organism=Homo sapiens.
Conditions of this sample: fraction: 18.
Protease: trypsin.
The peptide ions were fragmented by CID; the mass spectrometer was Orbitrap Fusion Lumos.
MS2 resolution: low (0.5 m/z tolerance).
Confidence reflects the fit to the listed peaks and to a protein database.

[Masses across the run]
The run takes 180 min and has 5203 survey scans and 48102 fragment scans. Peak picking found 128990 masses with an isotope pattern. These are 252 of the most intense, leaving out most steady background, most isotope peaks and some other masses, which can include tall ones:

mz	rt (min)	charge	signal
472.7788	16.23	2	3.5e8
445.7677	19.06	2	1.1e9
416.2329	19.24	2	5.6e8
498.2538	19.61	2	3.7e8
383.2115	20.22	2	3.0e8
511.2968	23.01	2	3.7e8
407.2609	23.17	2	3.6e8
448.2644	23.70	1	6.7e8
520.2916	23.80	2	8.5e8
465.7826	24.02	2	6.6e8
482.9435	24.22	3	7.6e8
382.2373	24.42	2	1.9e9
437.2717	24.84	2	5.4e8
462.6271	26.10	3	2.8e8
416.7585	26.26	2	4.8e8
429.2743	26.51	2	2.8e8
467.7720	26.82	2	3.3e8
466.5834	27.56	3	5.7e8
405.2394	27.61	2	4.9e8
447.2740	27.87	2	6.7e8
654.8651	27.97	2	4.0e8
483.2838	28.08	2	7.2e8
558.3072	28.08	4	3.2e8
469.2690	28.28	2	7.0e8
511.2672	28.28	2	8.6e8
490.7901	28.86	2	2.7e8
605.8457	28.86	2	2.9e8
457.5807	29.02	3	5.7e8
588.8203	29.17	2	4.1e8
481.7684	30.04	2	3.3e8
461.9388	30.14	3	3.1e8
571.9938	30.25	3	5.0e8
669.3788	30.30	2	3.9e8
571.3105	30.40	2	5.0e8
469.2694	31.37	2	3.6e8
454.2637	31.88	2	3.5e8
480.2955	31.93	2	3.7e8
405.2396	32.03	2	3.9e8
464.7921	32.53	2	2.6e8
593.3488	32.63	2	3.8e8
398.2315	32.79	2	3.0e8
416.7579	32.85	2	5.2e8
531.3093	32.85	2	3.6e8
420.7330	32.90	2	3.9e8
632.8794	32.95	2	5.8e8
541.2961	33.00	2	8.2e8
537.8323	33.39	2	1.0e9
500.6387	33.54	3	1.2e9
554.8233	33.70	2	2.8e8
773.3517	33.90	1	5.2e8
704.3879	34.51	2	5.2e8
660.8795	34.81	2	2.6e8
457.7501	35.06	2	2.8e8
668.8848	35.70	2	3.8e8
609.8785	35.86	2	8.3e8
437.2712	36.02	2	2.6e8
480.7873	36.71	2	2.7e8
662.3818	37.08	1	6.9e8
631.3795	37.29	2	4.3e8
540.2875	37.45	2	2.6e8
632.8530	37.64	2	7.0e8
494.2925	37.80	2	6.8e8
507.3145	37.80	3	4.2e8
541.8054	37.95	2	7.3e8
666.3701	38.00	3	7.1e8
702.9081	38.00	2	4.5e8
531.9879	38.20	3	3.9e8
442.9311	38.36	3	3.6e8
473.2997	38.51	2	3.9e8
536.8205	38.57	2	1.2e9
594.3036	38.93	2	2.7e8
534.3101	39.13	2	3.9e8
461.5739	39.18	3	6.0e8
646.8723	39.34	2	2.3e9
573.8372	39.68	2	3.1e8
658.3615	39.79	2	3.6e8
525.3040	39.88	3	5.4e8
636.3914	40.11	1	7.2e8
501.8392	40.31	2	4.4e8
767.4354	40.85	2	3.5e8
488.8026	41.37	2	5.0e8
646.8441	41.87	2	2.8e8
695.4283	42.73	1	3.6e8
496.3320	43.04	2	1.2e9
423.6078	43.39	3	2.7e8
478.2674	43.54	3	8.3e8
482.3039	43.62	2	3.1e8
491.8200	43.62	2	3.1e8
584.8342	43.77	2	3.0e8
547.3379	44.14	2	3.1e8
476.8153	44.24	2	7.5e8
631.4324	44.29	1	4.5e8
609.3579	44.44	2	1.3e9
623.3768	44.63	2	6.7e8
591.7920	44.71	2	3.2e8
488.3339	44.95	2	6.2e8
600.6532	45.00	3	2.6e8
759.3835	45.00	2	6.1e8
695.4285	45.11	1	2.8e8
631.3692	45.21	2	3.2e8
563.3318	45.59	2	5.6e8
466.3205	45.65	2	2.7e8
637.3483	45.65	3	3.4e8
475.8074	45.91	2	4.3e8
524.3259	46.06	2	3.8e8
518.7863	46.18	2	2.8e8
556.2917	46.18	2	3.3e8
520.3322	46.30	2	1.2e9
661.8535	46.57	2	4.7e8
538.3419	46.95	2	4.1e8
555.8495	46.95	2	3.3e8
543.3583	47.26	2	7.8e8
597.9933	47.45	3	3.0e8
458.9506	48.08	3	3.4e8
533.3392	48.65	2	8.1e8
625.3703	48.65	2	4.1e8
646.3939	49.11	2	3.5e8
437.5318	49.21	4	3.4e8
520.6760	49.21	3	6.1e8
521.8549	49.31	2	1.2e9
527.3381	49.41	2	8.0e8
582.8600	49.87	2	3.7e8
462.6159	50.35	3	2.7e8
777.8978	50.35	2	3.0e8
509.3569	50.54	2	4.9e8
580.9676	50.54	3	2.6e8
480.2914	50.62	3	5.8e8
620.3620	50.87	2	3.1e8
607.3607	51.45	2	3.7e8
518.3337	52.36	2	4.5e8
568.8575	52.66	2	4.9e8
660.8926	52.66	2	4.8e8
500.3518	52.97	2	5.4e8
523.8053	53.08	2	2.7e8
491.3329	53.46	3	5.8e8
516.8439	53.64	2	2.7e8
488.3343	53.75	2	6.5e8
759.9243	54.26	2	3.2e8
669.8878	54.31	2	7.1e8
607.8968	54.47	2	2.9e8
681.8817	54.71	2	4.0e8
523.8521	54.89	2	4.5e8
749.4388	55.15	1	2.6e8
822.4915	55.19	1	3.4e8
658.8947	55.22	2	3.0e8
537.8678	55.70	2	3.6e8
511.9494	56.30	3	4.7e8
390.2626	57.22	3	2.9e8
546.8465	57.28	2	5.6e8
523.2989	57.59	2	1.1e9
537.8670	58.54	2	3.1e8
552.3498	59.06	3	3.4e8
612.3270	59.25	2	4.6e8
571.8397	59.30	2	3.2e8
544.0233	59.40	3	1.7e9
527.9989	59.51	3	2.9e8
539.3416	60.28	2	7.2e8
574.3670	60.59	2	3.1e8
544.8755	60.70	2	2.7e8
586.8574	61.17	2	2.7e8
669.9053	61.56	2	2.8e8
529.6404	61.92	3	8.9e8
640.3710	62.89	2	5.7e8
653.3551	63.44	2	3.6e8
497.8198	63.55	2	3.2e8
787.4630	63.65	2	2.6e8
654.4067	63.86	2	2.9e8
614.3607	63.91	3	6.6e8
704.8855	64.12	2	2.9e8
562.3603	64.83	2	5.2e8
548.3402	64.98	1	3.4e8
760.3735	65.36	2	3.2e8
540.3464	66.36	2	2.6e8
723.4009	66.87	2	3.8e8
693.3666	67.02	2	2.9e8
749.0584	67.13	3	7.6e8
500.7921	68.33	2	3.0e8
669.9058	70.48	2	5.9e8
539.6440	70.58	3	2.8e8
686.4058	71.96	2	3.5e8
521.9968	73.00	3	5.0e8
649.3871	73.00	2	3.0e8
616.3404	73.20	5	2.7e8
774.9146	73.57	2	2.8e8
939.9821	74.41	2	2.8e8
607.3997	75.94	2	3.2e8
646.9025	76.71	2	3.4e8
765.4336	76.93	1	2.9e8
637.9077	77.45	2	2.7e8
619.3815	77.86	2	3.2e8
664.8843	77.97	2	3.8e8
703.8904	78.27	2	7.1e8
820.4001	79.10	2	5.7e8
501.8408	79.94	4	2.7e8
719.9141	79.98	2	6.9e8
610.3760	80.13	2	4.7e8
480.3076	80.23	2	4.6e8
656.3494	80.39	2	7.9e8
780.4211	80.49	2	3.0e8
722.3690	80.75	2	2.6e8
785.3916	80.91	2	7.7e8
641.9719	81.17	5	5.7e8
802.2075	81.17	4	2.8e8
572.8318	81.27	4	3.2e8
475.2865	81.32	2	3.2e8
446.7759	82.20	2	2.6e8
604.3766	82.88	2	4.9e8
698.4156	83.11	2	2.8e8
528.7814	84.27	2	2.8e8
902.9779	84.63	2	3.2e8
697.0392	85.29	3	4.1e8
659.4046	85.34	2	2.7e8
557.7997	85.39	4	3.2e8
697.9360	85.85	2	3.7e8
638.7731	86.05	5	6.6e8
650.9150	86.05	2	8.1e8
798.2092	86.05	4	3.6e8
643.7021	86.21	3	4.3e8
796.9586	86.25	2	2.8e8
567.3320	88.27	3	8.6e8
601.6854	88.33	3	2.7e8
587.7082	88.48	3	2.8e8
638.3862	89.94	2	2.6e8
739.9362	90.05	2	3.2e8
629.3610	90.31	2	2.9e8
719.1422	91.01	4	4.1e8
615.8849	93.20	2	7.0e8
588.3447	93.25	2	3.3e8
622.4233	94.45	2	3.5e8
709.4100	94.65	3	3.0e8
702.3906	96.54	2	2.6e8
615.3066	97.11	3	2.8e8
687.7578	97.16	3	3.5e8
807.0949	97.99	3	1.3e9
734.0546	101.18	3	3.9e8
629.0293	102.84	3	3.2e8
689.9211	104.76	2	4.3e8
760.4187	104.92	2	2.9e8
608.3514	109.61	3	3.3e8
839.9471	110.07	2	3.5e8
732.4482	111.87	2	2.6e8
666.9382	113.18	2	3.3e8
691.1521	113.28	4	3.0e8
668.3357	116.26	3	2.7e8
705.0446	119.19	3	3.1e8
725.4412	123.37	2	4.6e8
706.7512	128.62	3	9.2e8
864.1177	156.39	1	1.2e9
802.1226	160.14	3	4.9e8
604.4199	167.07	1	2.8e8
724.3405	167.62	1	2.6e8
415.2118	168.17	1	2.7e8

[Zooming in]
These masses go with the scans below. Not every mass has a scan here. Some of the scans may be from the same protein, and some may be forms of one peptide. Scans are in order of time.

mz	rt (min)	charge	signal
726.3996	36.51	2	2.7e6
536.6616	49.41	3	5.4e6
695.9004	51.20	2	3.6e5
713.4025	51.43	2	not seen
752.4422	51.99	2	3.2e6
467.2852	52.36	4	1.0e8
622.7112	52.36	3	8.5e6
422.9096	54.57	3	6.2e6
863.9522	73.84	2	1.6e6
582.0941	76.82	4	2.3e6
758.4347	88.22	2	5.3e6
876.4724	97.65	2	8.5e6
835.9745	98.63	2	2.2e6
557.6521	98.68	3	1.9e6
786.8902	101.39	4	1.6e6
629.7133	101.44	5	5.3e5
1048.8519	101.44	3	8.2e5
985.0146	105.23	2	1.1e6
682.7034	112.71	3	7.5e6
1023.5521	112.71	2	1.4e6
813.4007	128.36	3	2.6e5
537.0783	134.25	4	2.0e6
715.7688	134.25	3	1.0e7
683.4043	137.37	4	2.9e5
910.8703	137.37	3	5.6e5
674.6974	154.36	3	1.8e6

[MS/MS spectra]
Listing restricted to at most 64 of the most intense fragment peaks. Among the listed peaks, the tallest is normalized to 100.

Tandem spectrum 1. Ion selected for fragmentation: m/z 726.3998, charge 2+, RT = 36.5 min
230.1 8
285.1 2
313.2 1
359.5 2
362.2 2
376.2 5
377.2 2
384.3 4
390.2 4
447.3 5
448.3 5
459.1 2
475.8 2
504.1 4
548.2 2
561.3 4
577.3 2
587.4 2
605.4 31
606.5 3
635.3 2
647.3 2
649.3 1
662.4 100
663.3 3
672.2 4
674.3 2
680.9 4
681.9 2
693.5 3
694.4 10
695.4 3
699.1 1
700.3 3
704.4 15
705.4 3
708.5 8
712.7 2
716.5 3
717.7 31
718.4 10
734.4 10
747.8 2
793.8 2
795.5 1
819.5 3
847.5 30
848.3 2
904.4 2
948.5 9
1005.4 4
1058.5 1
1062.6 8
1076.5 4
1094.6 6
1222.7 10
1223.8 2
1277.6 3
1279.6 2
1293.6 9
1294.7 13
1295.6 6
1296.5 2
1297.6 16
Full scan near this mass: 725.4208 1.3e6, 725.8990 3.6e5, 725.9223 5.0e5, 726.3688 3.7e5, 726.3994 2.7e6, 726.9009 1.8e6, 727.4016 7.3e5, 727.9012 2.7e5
Matches: {"[TMT6plex]-C[Carbamidomethyl]NTIEGTAK[TMT6plex]": 0.99}
From: Dynamin-1-like protein (DNM1L, O00429)
Annotated peaks:
a(1) 362.2
y(1) 376.2
b(1) 390.2
y(2) 447.3
y(3) 548.2
a(3) 577.3
y(4) 605.4
y(4) M+1 606.5
b(4)-H2O 700.3
y(5)-H2O 716.5
precursor-H2O^2+ 717.7
y(5) 734.4
a(5) 819.5
y(6) 847.5
y(6) M+1 848.3
b(6) 904.4
y(7) 948.5
b(7) 1005.4
b(8)-H2O 1058.5
y(8) 1062.6
b(8) 1076.5

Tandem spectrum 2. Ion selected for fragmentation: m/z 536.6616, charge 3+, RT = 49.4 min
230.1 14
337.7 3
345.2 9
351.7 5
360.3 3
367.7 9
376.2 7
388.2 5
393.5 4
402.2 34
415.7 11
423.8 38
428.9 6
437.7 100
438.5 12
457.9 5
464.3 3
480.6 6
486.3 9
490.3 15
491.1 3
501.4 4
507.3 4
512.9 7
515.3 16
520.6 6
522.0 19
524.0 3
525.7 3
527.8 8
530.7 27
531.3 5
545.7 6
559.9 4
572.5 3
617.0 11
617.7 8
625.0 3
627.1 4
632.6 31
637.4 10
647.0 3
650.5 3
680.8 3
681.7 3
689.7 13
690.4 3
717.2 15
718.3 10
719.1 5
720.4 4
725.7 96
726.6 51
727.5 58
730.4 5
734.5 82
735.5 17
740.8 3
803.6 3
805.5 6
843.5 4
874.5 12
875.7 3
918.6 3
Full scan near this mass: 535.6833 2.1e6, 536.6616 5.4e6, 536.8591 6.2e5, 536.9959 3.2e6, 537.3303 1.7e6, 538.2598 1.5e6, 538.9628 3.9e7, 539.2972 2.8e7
Matches: {"[TMT6plex]-DK[TMT6plex]TAPFNK[TMT6plex]": 0.99}
From: Sperm-associated antigen 1 (SPAG1, Q07617)
Annotated peaks:
b(1) 345.2
b(2)^2+ 351.7
y(4)^2+ 367.7
y(1) 376.2
b(3)^2+ 402.2
b(4)^2+ 437.7
b(5)^2+ 486.3
y(2) 490.3
y(2) M+1 491.1
precursor-H2O^3+ 530.7
b(6)^2+ 559.9
b(7)^2+ 617.0
y(7)^2+ 632.6
y(3) 637.4
y(4) 734.5
y(4) M+1 735.5
b(3) 803.6
y(5) 805.5
b(4) 874.5
b(4) M+1 875.7

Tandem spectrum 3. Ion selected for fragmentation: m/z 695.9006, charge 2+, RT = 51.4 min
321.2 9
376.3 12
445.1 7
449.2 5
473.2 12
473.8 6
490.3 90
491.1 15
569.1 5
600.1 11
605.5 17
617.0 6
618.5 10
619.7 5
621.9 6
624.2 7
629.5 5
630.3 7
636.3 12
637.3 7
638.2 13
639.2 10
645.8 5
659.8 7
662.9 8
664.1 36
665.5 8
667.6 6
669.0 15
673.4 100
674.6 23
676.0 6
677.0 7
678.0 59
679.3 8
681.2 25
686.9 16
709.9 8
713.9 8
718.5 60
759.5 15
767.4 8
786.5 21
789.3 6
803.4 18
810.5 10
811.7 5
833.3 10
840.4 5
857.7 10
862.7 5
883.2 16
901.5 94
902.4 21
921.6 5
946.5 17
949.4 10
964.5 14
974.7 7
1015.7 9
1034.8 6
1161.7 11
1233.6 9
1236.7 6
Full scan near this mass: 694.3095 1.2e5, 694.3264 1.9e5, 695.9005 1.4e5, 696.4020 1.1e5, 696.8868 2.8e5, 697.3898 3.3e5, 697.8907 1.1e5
Matches: {"[TMT6plex]-SQLDIN[Deamidated]NK[TMT6plex]": 0.99}
From: Dynamin-1-like protein (DNM1L, O00429)
Annotated peaks:
y(1) 376.3
y(6)^2+ 473.8
y(2) 490.3
y(3) 605.5
b(4) 673.4
precursor-H2O^2+ 686.9
y(4) 718.5
b(5) 786.5
y(5) 833.3
b(6) 901.5
b(6) M+1 902.4
y(6) 946.5
b(7) 1015.7

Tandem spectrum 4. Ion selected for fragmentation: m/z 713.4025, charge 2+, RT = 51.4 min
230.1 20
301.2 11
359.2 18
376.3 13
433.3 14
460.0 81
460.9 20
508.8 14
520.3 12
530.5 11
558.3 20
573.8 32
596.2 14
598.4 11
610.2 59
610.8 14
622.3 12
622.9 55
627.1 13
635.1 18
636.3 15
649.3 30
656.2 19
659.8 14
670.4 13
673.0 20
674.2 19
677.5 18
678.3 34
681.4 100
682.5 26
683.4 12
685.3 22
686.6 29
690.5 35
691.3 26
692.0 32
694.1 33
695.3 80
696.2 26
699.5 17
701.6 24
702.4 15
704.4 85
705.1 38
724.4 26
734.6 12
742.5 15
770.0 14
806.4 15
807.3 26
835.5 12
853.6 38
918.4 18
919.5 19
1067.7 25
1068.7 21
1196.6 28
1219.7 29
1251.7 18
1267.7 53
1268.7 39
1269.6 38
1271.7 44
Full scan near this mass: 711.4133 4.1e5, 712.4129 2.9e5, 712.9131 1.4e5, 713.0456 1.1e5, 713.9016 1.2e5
Matches: {"[TMT6plex]-ETLEQYGK[TMT6plex]": 0.99}
From: Sperm-associated antigen 1 (SPAG1, Q07617)
Annotated peaks:
b(1) 359.2
y(1) 376.3
y(2) 433.3
y(3) 596.2
precursor-H2O^2+ 704.4
y(4) 724.4
y(5)-H2O 835.5
y(5) 853.6
y(7) 1067.7
y(7) M+1 1068.7

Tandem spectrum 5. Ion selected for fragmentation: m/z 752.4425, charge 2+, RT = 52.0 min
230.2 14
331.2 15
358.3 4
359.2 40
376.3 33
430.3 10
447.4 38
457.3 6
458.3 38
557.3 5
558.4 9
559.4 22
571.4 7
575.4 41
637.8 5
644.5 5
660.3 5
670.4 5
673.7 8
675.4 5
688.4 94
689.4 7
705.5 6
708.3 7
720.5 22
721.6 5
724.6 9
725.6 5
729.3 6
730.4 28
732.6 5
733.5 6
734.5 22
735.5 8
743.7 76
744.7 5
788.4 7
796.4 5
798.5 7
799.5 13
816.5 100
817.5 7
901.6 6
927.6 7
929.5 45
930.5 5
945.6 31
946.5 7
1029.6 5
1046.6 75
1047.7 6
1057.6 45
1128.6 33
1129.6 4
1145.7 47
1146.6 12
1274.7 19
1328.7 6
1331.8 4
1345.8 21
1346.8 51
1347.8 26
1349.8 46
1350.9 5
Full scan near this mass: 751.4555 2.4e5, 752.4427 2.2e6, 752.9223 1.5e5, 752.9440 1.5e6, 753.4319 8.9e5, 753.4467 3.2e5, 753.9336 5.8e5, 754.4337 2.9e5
Matches: {"[TMT6plex]-EVTEQLQAK[TMT6plex]": 0.98}
From: Protein FAM76A (FAM76A, Q8TAV0)
Annotated peaks:
a(1) 331.2
y(1)-H2O 358.3
b(1) 359.2
y(1) 376.3
a(2) or y(2)-NH3 430.3
y(2) 447.4
b(2) 458.3
y(3)-H2O 557.3
y(3)-NH3 558.4
b(3) 559.4
y(3) 575.4
a(4) 660.3
y(4) 688.4
y(4) M+1 689.4
precursor-H2O^2+ 743.7
a(5) 788.4
y(5)-NH3 or b(5)-NH3 799.5
y(5) or b(5) 816.5
a(6) 901.6
y(6)-H2O 927.6
b(6) 929.5
b(6) M+1 930.5
y(6) 945.6
y(6) M+1 946.5
y(7) 1046.6
y(7) M+1 1047.7
b(7) 1057.6
b(8) 1128.6
b(8) M+1 1129.6
y(8) 1145.7
y(8) M+1 1146.6

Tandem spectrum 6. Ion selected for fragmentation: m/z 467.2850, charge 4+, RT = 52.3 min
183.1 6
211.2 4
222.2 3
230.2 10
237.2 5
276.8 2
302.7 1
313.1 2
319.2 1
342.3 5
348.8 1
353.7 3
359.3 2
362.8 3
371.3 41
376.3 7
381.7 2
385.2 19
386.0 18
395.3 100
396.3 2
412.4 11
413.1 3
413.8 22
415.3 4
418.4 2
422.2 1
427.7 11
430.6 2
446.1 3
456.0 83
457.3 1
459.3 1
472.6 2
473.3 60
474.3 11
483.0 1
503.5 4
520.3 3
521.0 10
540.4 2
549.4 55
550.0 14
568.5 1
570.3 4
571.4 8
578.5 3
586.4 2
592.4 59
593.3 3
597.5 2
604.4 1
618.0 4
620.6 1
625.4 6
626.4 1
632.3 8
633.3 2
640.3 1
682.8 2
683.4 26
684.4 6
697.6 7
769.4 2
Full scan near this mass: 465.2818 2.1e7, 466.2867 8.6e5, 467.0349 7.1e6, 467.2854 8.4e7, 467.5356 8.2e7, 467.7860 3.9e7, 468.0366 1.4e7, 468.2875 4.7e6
Matches: {"[TMT6plex]-ESWHGK[TMT6plex]PLPK[TMT6plex]": 0.99}
From: Transketolase (TKT, P29401)
Annotated peaks:
y(1) 376.3
b(4)^2+ 385.2
b(6)^3+ 395.3
y(7)^3+ 412.4
b(5)^2+ 413.8
b(7)^3+ 427.7
b(2) 446.1
y(2) 473.3
y(2) M+1 474.3
y(5)^2+ 521.0
y(6)^2+ 549.4
b(6)^2+ 592.4
y(7)^2+ 618.0
b(3) 632.3
b(3) M+1 633.3
y(4) 683.4
y(4) M+1 684.4
b(8)^2+ 697.6

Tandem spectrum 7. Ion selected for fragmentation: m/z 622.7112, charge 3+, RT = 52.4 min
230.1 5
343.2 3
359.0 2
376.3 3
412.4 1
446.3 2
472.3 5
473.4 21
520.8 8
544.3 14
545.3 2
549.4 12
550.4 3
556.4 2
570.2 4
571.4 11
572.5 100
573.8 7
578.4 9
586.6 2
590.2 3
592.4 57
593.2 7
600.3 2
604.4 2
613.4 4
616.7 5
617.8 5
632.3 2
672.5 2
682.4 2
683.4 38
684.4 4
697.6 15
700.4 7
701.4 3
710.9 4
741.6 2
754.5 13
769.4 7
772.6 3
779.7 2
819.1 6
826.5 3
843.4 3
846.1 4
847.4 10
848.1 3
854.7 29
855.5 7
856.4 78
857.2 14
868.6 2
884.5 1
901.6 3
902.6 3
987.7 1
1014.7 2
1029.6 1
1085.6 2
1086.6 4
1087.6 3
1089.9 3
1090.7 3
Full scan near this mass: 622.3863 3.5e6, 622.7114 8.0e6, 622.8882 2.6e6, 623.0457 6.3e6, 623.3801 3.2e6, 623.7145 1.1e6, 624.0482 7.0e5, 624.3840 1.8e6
Same neutral mass as scan 6, in a different charge state and at about the same time. Recurring here: scan 6's b(3), b(6)^2+, b(8)^2+, y(1), y(2), y(4), y(5)^2+ and y(6)^2+.
Matches: {"[TMT6plex]-ESWHGK[TMT6plex]PLPK[TMT6plex]": 0.99}
From: Transketolase (TKT, P29401)
Annotated peaks:
y(1) 376.3
b(2) 446.3
y(2) 473.4
y(5)^2+ 520.8
y(6)^2+ 549.4
y(3) 586.6
b(6)^2+ 592.4
b(3) 632.3
y(4) 683.4
y(4) M+1 684.4
b(8)^2+ 697.6
y(8)^2+ 710.9
y(9)^2+ 754.5
b(4) 769.4
b(5) 826.5

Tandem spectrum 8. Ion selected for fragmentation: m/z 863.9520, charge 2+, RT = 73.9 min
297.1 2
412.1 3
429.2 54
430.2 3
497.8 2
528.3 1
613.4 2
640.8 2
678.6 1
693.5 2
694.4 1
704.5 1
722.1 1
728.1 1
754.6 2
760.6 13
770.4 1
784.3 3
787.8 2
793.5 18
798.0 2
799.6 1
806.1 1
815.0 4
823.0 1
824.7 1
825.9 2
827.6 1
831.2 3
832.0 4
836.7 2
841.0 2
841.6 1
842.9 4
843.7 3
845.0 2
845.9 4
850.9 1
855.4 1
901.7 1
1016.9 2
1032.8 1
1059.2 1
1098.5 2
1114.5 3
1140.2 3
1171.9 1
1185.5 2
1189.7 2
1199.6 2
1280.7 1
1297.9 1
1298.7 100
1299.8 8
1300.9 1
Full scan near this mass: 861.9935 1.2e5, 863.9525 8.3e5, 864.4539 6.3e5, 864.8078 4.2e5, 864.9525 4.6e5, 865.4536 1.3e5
Matches: {"[TMT6plex]-AGAIAPC[Carbamidomethyl]EVTVPAQN": 0.98}
From: Large ribosomal subunit protein uL10 (RPLP0, P05388) (or a close relative)
Annotated peaks:
y(4)-NH3 412.1
y(4) or b(3) 429.2
b(5) 613.4
b(9) 1098.5
y(10) 1114.5
y(11) 1185.5
b(10) 1199.6
y(12) or b(11) 1298.7

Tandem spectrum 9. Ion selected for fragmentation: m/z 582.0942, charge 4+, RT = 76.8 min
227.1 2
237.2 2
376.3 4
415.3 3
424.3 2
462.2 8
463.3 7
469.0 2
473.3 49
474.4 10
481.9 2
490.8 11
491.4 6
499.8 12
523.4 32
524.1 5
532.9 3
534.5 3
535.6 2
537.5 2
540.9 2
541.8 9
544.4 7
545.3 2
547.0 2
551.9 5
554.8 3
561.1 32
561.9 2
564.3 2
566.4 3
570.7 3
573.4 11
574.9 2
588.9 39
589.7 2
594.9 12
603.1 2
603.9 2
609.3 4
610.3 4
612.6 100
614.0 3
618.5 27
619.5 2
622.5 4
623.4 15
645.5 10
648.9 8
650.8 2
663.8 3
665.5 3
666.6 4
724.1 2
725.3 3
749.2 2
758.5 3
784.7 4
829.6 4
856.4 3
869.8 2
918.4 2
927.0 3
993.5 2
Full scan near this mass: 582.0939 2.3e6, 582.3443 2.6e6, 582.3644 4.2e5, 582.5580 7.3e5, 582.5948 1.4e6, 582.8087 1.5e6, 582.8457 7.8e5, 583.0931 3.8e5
Matches: {"[TMT6plex]-DK[TMT6plex]EAC[Carbamidomethyl]AHLLAITAPK[TMT6plex]": 0.99}
From: Sperm-associated antigen 1 (SPAG1, Q07617)
Annotated peaks:
y(1) 376.3
y(6)^2+ 415.3
y(2) 473.3
y(2) M+1 474.4
b(9)^3+ 499.8
b(10)^3+ 523.4
y(3) 544.4
y(3) M+1 545.3
b(11)^3+ 561.1
b(12)^3+ 594.9
b(13)^3+ 618.5
y(10)-H2O^2+ 623.4
y(4) 645.5
y(5) 758.5
y(6) 829.6
b(13)^2+ 927.0

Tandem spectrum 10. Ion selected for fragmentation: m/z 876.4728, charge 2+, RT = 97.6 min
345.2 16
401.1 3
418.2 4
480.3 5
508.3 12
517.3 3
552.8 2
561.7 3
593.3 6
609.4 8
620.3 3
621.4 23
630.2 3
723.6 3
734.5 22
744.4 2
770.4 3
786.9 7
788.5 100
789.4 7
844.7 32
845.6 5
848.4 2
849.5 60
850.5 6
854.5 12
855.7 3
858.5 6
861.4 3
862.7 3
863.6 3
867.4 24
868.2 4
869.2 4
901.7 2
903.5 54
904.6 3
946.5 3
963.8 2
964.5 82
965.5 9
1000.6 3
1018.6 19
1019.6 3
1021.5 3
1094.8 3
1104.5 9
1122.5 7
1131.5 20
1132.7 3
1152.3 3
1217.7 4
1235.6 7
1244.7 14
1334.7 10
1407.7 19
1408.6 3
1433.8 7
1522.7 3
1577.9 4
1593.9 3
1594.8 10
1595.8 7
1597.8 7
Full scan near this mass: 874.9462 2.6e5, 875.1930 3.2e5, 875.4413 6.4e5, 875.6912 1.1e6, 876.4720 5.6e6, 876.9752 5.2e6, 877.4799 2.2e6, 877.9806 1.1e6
Matches: {"[TMT6plex]-DYLLDDGTLVVSGR": 0.99}
From: Translation initiation factor eIF2 assembly protein (CDC123, O75794)
Annotated peaks:
b(1) 345.2
y(4)-NH3 401.1
y(4) 418.2
a(2) 480.3
b(2) 508.3
y(5) 517.3
a(3) 593.3
b(3) 621.4
b(4) 734.5
y(8)-H2O 770.4
y(8) 788.5
y(8) M+1 789.4
b(5) 849.5
b(5) M+1 850.5
precursor-H2O^2+ 867.4
y(9) 903.5
y(9) M+1 904.6
b(6)-H2O 946.5
b(6) 964.5
b(6) M+1 965.5
y(10)-H2O 1000.6
y(10) 1018.6
y(10) M+1 1019.6
b(7) 1021.5
b(8)-H2O 1104.5
b(8) 1122.5
y(11) 1131.5
y(11) M+1 1132.7
b(9)-H2O 1217.7
b(9) 1235.6
y(12) 1244.7
b(10) 1334.7
y(13) 1407.7
y(13) M+1 1408.6
b(11) 1433.8
b(13) 1577.9

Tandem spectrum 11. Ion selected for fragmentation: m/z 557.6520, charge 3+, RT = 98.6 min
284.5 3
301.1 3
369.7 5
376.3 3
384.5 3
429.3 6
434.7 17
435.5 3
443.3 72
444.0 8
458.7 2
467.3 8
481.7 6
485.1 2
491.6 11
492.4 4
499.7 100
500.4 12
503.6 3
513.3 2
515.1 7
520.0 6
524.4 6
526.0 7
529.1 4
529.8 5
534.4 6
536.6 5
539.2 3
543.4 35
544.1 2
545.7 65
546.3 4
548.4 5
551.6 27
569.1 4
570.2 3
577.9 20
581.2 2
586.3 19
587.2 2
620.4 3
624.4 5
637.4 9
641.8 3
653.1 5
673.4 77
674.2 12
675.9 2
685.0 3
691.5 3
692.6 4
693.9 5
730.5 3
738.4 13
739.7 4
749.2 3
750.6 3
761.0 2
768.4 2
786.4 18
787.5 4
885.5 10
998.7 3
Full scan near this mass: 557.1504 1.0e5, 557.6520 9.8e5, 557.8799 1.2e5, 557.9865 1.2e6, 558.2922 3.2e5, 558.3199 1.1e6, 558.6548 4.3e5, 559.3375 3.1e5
Matches: {"[TMT6plex]-SPPLNFLSSPVQR": 0.99}
From: Exportin-4 (XPO4, Q9C0E2)
Annotated peaks:
b(6)-H2O^2+ or b(6)-NH3^2+ 434.7
b(6)^2+ 443.3
y(8)^2+ 467.3
b(7)^2+ 499.7
y(9)^2+ 524.4
b(8)^2+ 543.4
precursor-H2O^3+ 551.6
b(9)-H2O^2+ 577.9
y(5) 586.3
y(5) M+1 587.2
b(4) 624.4
y(6) 673.4
y(6) M+1 674.2
b(5) 738.4
y(7) 786.4
y(7) M+1 787.5
b(6) 885.5
b(7) 998.7

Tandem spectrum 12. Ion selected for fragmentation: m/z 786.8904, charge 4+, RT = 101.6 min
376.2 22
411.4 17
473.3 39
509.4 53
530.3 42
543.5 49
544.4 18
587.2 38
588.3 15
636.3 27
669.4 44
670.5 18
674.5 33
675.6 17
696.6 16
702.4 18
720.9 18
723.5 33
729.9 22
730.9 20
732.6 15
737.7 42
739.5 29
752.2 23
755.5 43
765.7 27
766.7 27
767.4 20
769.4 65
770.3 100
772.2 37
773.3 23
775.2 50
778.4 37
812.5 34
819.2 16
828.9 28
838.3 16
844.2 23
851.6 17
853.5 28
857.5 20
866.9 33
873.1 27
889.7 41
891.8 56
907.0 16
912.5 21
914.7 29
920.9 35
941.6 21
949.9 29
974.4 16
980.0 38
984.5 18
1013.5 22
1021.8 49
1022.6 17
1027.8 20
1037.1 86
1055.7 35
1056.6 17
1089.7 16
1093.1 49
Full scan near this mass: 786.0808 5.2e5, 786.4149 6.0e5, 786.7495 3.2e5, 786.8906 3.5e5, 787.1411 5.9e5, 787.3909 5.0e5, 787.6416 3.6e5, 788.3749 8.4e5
Matches: {"[TMT6plex]-VNLIYGTISDGC[Carbamidomethyl]TEQSC[Carbamidomethyl]PVM[Oxidation]SGGPK[TMT6plex]": 0.99}
From: MOB kinase activator 3A (MOB3A, Q96BX8)
Annotated peaks:
y(1) 376.2
y(6)^2+ 411.4
y(2) 473.3
y(8)^2+ 509.4
y(3) 530.3
y(4) 587.2
y(4) M+1 588.3
b(4) 669.4
b(4) M+1 670.5
y(5) 674.5
y(5) M+1 675.6
b(6) 889.7
y(14)^2+ 891.8
y(15)^2+ 920.9
b(16)^2+ 984.5
y(17)^2+ 1021.8
b(17)-H2O^2+ 1055.7

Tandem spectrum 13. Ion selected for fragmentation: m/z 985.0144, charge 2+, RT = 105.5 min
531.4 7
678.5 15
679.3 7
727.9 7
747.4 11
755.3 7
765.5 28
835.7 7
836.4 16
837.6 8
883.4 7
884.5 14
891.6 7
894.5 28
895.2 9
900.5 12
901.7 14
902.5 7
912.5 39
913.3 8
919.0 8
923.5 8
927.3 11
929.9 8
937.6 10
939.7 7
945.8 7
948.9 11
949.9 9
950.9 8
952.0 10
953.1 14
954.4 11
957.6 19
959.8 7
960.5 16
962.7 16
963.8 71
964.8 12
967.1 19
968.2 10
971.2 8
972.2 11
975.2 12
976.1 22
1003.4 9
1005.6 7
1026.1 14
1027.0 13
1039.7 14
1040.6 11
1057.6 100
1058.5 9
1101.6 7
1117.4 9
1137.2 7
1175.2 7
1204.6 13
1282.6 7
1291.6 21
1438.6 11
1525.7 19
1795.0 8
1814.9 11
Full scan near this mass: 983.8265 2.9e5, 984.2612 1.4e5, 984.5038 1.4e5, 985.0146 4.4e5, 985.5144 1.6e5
Matches: {"[TMT6plex]-TLSFSFPPNTVTGSER": 0.90}
From: CD109 antigen (CD109, Q6YHK3)
Annotated peaks:
b(3) 531.4
b(4) 678.5
b(4) M+1 679.3
b(5)-H2O 747.4
b(5) 765.5
a(6) 884.5
b(6)-H2O 894.5
b(6) 912.5
b(6) M+1 913.3
y(9) 960.5
precursor-H2O^2+ 976.1
y(10) 1057.6
y(10) M+1 1058.5
y(11) 1204.6
y(12) 1291.6
y(13) 1438.6
y(14) 1525.7
b(15) 1795.0

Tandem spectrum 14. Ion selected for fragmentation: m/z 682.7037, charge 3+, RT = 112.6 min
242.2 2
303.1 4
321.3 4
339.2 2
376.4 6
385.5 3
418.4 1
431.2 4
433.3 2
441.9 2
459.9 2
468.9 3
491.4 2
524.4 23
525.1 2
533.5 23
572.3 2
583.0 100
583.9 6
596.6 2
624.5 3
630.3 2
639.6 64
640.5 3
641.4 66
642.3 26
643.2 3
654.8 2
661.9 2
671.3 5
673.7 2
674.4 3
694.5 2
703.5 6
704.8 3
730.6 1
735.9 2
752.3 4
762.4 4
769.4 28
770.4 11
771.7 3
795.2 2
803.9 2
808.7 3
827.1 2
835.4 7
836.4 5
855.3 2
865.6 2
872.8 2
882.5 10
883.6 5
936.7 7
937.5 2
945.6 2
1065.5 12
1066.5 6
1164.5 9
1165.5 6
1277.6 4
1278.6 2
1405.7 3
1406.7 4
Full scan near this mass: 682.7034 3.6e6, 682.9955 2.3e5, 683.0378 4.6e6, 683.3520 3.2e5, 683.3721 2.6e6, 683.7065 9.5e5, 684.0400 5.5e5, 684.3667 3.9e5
Matches: {"[TMT6plex]-QQYWTEVLQPLQQR": 0.99}
From: Exportin-4 (XPO4, Q9C0E2)
Annotated peaks:
y(2) 303.1
y(5)^2+ 321.3
y(3) 431.2
y(7)^2+ 441.9
b(6)-H2O^2+ 524.4
b(6)^2+ 533.5
b(7)^2+ 583.0
b(8)-H2O^2+ 630.3
b(8)^2+ 639.6
y(5) 641.4
y(5) M+1 642.3
b(9)-H2O^2+ 694.5
b(9)^2+ 703.5
y(6) 769.4
y(6) M+1 770.4
b(4) 835.4
b(4) M+1 836.4
y(7) 882.5
y(7) M+1 883.6
b(13)^2+ 936.7
b(6) 1065.5
b(6) M+1 1066.5
b(7) 1164.5
b(7) M+1 1165.5
b(8) 1277.6
b(8) M+1 1278.6
b(9) 1405.7

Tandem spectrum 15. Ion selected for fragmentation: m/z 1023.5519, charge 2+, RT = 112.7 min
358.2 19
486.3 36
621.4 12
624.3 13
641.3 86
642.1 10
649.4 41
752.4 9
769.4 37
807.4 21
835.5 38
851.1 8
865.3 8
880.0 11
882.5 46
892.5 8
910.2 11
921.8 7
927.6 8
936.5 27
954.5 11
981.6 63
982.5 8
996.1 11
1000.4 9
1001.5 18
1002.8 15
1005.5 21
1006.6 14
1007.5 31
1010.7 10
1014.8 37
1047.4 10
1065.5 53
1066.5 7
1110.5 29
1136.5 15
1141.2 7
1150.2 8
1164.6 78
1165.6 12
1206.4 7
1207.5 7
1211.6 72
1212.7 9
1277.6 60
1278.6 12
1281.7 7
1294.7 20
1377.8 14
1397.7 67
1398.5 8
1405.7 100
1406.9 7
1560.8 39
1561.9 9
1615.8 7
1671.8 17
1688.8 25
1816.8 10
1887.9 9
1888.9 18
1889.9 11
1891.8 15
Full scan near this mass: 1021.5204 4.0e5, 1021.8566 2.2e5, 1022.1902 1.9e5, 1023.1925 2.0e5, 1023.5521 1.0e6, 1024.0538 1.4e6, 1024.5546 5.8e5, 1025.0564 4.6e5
The same neutral mass as scan 14, in a different charge state and at about the same time. Recurring here: that scan's b(4), b(6), b(7), b(8), b(9), y(5), y(6) and y(7).
Matches: {"[TMT6plex]-QQYWTEVLQPLQQR": 0.99}
From: Exportin-4 (XPO4, Q9C0E2)
Annotated peaks:
b(1) 358.2
b(2) 486.3
a(3) 621.4
y(5)-NH3 624.3
y(5) 641.3
b(3) 649.4
y(6)-NH3 752.4
y(6) 769.4
a(4) 807.4
b(4) 835.5
y(7)-NH3 865.3
y(7) 882.5
b(5) 936.5
y(8) 981.6
y(8) M+1 982.5
precursor-H2O^2+ 1014.8
b(6)-H2O 1047.4
b(6) 1065.5
b(6) M+1 1066.5
y(9) 1110.5
b(7) 1164.6
b(7) M+1 1165.6
y(10) 1211.6
y(10) M+1 1212.7
b(8) 1277.6
b(8) M+1 1278.6
y(11) 1397.7
b(9) 1405.7
b(9) M+1 1406.9
y(12) 1560.8
y(12) M+1 1561.9
b(11) 1615.8
y(13)-NH3 1671.8
y(13) 1688.8

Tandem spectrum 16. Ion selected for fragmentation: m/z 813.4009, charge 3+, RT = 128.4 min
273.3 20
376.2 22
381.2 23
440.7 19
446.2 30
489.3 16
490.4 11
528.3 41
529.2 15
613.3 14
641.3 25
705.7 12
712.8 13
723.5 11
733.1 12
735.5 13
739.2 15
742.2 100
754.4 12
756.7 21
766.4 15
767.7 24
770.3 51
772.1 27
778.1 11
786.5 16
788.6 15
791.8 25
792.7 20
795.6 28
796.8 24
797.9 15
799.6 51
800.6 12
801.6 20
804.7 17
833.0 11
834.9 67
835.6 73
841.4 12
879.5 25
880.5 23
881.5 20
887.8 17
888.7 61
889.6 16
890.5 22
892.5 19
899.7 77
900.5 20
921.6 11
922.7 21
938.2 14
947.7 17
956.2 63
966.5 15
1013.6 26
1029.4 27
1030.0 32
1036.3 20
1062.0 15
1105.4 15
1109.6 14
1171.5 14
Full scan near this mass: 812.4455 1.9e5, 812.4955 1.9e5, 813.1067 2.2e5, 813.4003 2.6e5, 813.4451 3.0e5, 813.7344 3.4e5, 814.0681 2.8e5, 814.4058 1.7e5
Matches: {"[TMT6plex]-C[Trioxidation]FLEADPYIDIDQNVLHR": 0.90}
From: CD109 antigen (CD109, Q6YHK3)
Annotated peaks:
b(1) 381.2
b(2) 528.3
b(2) M+1 529.2
a(3) 613.3
b(3) 641.3
y(12)^2+ 742.2
y(6) 766.4
b(4) 770.3
y(13)^2+ 799.6
y(14)^2+ 834.9
b(5) 841.4
y(15)^2+ 899.7
y(16)^2+ 956.2
y(17)^2+ 1030.0
y(9) 1109.6

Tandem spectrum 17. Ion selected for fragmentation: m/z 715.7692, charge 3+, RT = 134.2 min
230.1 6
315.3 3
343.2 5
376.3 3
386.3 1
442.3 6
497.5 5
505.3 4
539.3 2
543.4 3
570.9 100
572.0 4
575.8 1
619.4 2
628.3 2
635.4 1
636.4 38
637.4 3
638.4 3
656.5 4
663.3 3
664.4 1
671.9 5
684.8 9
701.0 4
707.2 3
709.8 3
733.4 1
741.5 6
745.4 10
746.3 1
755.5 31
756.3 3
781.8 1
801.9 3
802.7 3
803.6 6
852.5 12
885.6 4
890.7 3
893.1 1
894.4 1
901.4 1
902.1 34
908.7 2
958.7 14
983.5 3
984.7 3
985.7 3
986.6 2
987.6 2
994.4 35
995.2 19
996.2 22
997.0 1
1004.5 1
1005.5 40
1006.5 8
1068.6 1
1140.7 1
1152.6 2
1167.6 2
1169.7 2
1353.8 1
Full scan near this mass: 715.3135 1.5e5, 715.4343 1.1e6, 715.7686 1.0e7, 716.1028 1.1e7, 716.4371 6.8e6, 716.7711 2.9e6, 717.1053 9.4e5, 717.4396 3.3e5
Matches: {"[TMT6plex]-IVTLFSDFK[TMT6plex]PYK[TMT6plex]": 0.99}
From: CD109 antigen (CD109, Q6YHK3)
Annotated peaks:
a(1) 315.3
b(1) 343.2
y(1) 376.3
b(2) 442.3
y(2) 539.3
b(3) 543.4
y(5)^2+ 570.9
y(6)^2+ 628.3
y(3) 636.4
y(3) M+1 637.4
b(4)-H2O 638.4
b(4) 656.5
y(7)^2+ 671.9
precursor-H2O^3+ 709.8
y(8)^2+ 745.4
b(9)^2+ 755.5
y(9)^2+ 801.9
b(5) 803.6
y(10)^2+ 852.5
b(11)^2+ 885.6
b(6) 890.7
y(11)^2+ 902.1
b(7) 1005.5
b(7) M+1 1006.5
y(5) 1140.7

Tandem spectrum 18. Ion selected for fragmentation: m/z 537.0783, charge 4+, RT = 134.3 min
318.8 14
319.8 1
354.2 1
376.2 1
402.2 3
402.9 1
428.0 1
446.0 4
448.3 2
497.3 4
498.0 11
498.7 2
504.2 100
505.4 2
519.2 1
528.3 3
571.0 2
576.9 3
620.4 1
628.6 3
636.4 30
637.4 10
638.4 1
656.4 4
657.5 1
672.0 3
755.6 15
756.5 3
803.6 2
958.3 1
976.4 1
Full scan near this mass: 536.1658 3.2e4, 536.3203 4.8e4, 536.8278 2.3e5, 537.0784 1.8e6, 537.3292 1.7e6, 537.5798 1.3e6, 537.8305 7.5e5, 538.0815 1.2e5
The same neutral mass as scan 17, at another charge and at about the same time. Recurring here: scan 17's b(4), b(9)^2+, y(3), y(5)^2+ and y(7)^2+.
Matches: {"[TMT6plex]-IVTLFSDFK[TMT6plex]PYK[TMT6plex]": 0.99}
From: CD109 antigen (CD109, Q6YHK3)
Annotated peaks:
y(3)^2+ 318.8
b(5)^2+ 402.2
b(6)^2+ 446.0
y(5)^2+ 571.0
b(8)^2+ 576.9
y(3) 636.4
y(3) M+1 637.4
b(4) 656.4
b(4) M+1 657.5
y(7)^2+ 672.0
b(9)^2+ 755.6

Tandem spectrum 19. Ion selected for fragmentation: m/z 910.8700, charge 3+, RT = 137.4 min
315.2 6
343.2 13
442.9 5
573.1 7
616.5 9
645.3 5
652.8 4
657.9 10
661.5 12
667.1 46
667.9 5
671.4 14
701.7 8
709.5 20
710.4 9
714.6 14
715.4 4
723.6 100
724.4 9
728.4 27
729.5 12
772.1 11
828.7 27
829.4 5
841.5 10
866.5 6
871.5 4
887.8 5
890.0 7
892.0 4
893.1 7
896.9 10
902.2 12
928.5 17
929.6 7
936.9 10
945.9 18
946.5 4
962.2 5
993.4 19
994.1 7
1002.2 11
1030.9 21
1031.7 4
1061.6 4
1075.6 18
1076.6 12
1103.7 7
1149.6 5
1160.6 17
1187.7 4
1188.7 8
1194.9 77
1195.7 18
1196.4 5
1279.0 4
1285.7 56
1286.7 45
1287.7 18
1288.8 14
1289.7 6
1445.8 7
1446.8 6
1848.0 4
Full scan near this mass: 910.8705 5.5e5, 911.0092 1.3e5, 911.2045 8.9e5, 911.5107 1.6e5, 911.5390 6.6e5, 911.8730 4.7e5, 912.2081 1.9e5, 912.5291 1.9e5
Matches: {"[TMT6plex]-LPSK[TMT6plex]PYSTLPIFSLGPSALQR": 0.99}
From: Protein spire homolog 1 (SPIRE1, Q08AE8)
Annotated peaks:
a(1) 315.2
b(1) 343.2
b(4)^2+ 442.9
b(6)^2+ 573.1
b(7)^2+ 616.5
b(8)-H2O^2+ 657.9
b(8)^2+ 667.1
y(6) 671.4
b(9)-H2O^2+ 714.6
b(9)^2+ 723.6
y(7) 728.4
y(7) M+1 729.5
b(10)^2+ 772.1
b(11)^2+ 828.7
y(8) 841.5
b(12)-H2O^2+ 893.1
b(12)^2+ 902.2
y(9) 928.5
y(9) M+1 929.6
b(13)^2+ 945.9
b(14)-H2O^2+ or b(14)-NH3^2+ 993.4
b(14)^2+ 1002.2
b(15)^2+ 1030.9
y(10) 1075.6
y(10) M+1 1076.6
y(11) 1188.7
y(20)^2+ 1194.9
b(20)^2+ 1279.0
y(12) 1285.7
y(12) M+1 1286.7
b(9) 1445.8
b(9) M+1 1446.8

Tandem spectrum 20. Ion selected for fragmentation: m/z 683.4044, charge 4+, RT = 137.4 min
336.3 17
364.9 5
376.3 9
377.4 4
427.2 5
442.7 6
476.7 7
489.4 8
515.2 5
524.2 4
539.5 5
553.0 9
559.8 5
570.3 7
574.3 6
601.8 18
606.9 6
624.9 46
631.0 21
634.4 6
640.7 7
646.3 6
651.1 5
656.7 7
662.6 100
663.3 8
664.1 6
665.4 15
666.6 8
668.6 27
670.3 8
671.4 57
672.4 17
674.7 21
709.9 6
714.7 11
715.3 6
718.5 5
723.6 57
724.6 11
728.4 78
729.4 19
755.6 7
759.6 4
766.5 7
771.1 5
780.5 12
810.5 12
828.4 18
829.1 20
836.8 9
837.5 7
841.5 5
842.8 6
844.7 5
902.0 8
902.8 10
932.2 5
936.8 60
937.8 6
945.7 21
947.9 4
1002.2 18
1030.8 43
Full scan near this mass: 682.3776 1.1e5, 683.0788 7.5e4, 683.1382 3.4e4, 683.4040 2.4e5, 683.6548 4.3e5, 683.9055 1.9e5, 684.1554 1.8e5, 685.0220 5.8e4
Same neutral mass as scan 19, at another charge and at about the same time. Shared peaks include scan 19's b(9)^2+, b(11)^2+, b(13)^2+, b(14)^2+, b(15)^2+, y(6), y(7) and y(8).
Matches: {"[TMT6plex]-LPSK[TMT6plex]PYSTLPIFSLGPSALQR": 0.90}
From: Protein spire homolog 1 (SPIRE1, Q08AE8)
Annotated peaks:
y(6)^2+ 336.3
y(5) 574.3
y(6) 671.4
y(6) M+1 672.4
b(9)^2+ 723.6
y(7) 728.4
y(7) M+1 729.4
b(11)^2+ 828.4
y(8) 841.5
b(13)-H2O^2+ 936.8
b(13)^2+ 945.7
b(14)^2+ 1002.2
b(15)^2+ 1030.8

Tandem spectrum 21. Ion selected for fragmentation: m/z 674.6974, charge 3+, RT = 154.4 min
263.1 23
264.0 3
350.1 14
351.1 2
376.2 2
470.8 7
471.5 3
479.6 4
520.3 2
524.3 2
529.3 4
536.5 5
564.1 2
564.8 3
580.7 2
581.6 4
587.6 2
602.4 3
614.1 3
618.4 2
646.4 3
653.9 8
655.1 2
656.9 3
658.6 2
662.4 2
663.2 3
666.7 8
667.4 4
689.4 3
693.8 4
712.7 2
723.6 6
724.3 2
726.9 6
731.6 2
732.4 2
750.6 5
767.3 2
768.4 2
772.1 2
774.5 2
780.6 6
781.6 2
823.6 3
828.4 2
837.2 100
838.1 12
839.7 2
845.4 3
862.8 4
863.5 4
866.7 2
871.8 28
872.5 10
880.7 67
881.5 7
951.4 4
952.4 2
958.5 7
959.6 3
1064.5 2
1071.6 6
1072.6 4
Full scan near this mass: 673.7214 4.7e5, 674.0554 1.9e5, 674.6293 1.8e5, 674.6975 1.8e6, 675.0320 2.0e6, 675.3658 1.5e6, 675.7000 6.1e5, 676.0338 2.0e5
Matches: {"[TMT6plex]-VGASEATLLNM[Oxidation]LNISPF": 0.90}
From: Large ribosomal subunit protein uL10 (RPLP0, P05388) (or a close relative)
Annotated peaks:
y(2) 263.1
y(3) 350.1
y(3) M+1 351.1
b(14)^2+ 837.2
b(7) 845.4
b(15)-H2O^2+ 871.8
b(15)^2+ 880.7
y(8) 951.4
y(8) M+1 952.4
b(8) 958.5
b(8) M+1 959.6
y(9) 1064.5
b(9) 1071.6
b(9) M+1 1072.6

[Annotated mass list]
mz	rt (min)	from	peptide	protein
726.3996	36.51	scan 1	[TMT6plex]-C[Carbamidomethyl]NTIEGTAK[TMT6plex]	DNM1L
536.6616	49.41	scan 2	[TMT6plex]-DK[TMT6plex]TAPFNK[TMT6plex]	SPAG1
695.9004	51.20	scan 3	[TMT6plex]-SQLDIN[Deamidated]NK[TMT6plex]	DNM1L
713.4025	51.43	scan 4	[TMT6plex]-ETLEQYGK[TMT6plex]	SPAG1
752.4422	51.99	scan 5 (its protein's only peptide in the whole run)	[TMT6plex]-EVTEQLQAK[TMT6plex]	FAM76A (rests on one peptide)
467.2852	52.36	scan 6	[TMT6plex]-ESWHGK[TMT6plex]PLPK[TMT6plex]	TKT
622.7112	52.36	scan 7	[TMT6plex]-ESWHGK[TMT6plex]PLPK[TMT6plex]	TKT
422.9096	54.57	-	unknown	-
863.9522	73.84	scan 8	[TMT6plex]-AGAIAPC[Carbamidomethyl]EVTVPAQN	RPLP0 (or a close relative)
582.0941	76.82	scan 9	[TMT6plex]-DK[TMT6plex]EAC[Carbamidomethyl]AHLLAITAPK[TMT6plex]	SPAG1
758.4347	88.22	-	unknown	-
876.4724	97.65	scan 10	[TMT6plex]-DYLLDDGTLVVSGR	CDC123
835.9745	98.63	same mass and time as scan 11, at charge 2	[TMT6plex]-SPPLNFLSSPVQR	XPO4
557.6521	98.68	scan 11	[TMT6plex]-SPPLNFLSSPVQR	XPO4
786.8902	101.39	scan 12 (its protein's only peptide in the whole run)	[TMT6plex]-VNLIYGTISDGC[Carbamidomethyl]TEQSC[Carbamidomethyl]PVM[Oxidation]SGGPK[TMT6plex]	MOB3A (rests on one peptide)
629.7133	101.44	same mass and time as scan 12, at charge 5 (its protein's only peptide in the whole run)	[TMT6plex]-VNLIYGTISDGC[Carbamidomethyl]TEQSC[Carbamidomethyl]PVM[Oxidation]SGGPK[TMT6plex]	MOB3A (rests on one peptide)
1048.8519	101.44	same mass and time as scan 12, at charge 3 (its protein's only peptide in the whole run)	[TMT6plex]-VNLIYGTISDGC[Carbamidomethyl]TEQSC[Carbamidomethyl]PVM[Oxidation]SGGPK[TMT6plex]	MOB3A (rests on one peptide)
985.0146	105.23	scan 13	[TMT6plex]-TLSFSFPPNTVTGSER	CD109
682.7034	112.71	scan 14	[TMT6plex]-QQYWTEVLQPLQQR	XPO4
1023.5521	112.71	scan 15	[TMT6plex]-QQYWTEVLQPLQQR	XPO4
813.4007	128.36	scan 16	[TMT6plex]-C[Trioxidation]FLEADPYIDIDQNVLHR	CD109
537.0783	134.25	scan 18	[TMT6plex]-IVTLFSDFK[TMT6plex]PYK[TMT6plex]	CD109
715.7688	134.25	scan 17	[TMT6plex]-IVTLFSDFK[TMT6plex]PYK[TMT6plex]	CD109
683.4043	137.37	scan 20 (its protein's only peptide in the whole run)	[TMT6plex]-LPSK[TMT6plex]PYSTLPIFSLGPSALQR	SPIRE1 (rests on one peptide)
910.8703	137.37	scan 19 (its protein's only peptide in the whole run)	[TMT6plex]-LPSK[TMT6plex]PYSTLPIFSLGPSALQR	SPIRE1 (rests on one peptide)
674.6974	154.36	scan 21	[TMT6plex]-VGASEATLLNM[Oxidation]LNISPF	RPLP0 (or a close relative)

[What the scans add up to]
- Scans 1 and 3: 2 peptides of Dynamin-1-like protein (DNM1L, O00429). These scans cover residues 248-255 and 345-353 of its 736 residues.
- Scans 2, 4 and 9: 3 peptides of Sperm-associated antigen 1 (SPAG1, Q07617). These scans cover residues 532-539, 742-749 and 821-835 of its 926 residues.
- Scans 8 and 21: 2 peptides of Large ribosomal subunit protein uL10 (RPLP0, P05388). These scans cover residues 113-127 and 167-183 of its 317 residues. Each could also come from a close relative.
- Scans 11, 14 and 15: 2 peptides of Exportin-4 (XPO4, Q9C0E2). These scans cover residues 737-749 and 769-782 of its 1151 residues.
- Scans 13, 16, 17 and 18: 3 peptides of CD109 antigen (CD109, Q6YHK3). These scans cover residues 150-161, 879-894 and 995-1012 of its 1445 residues.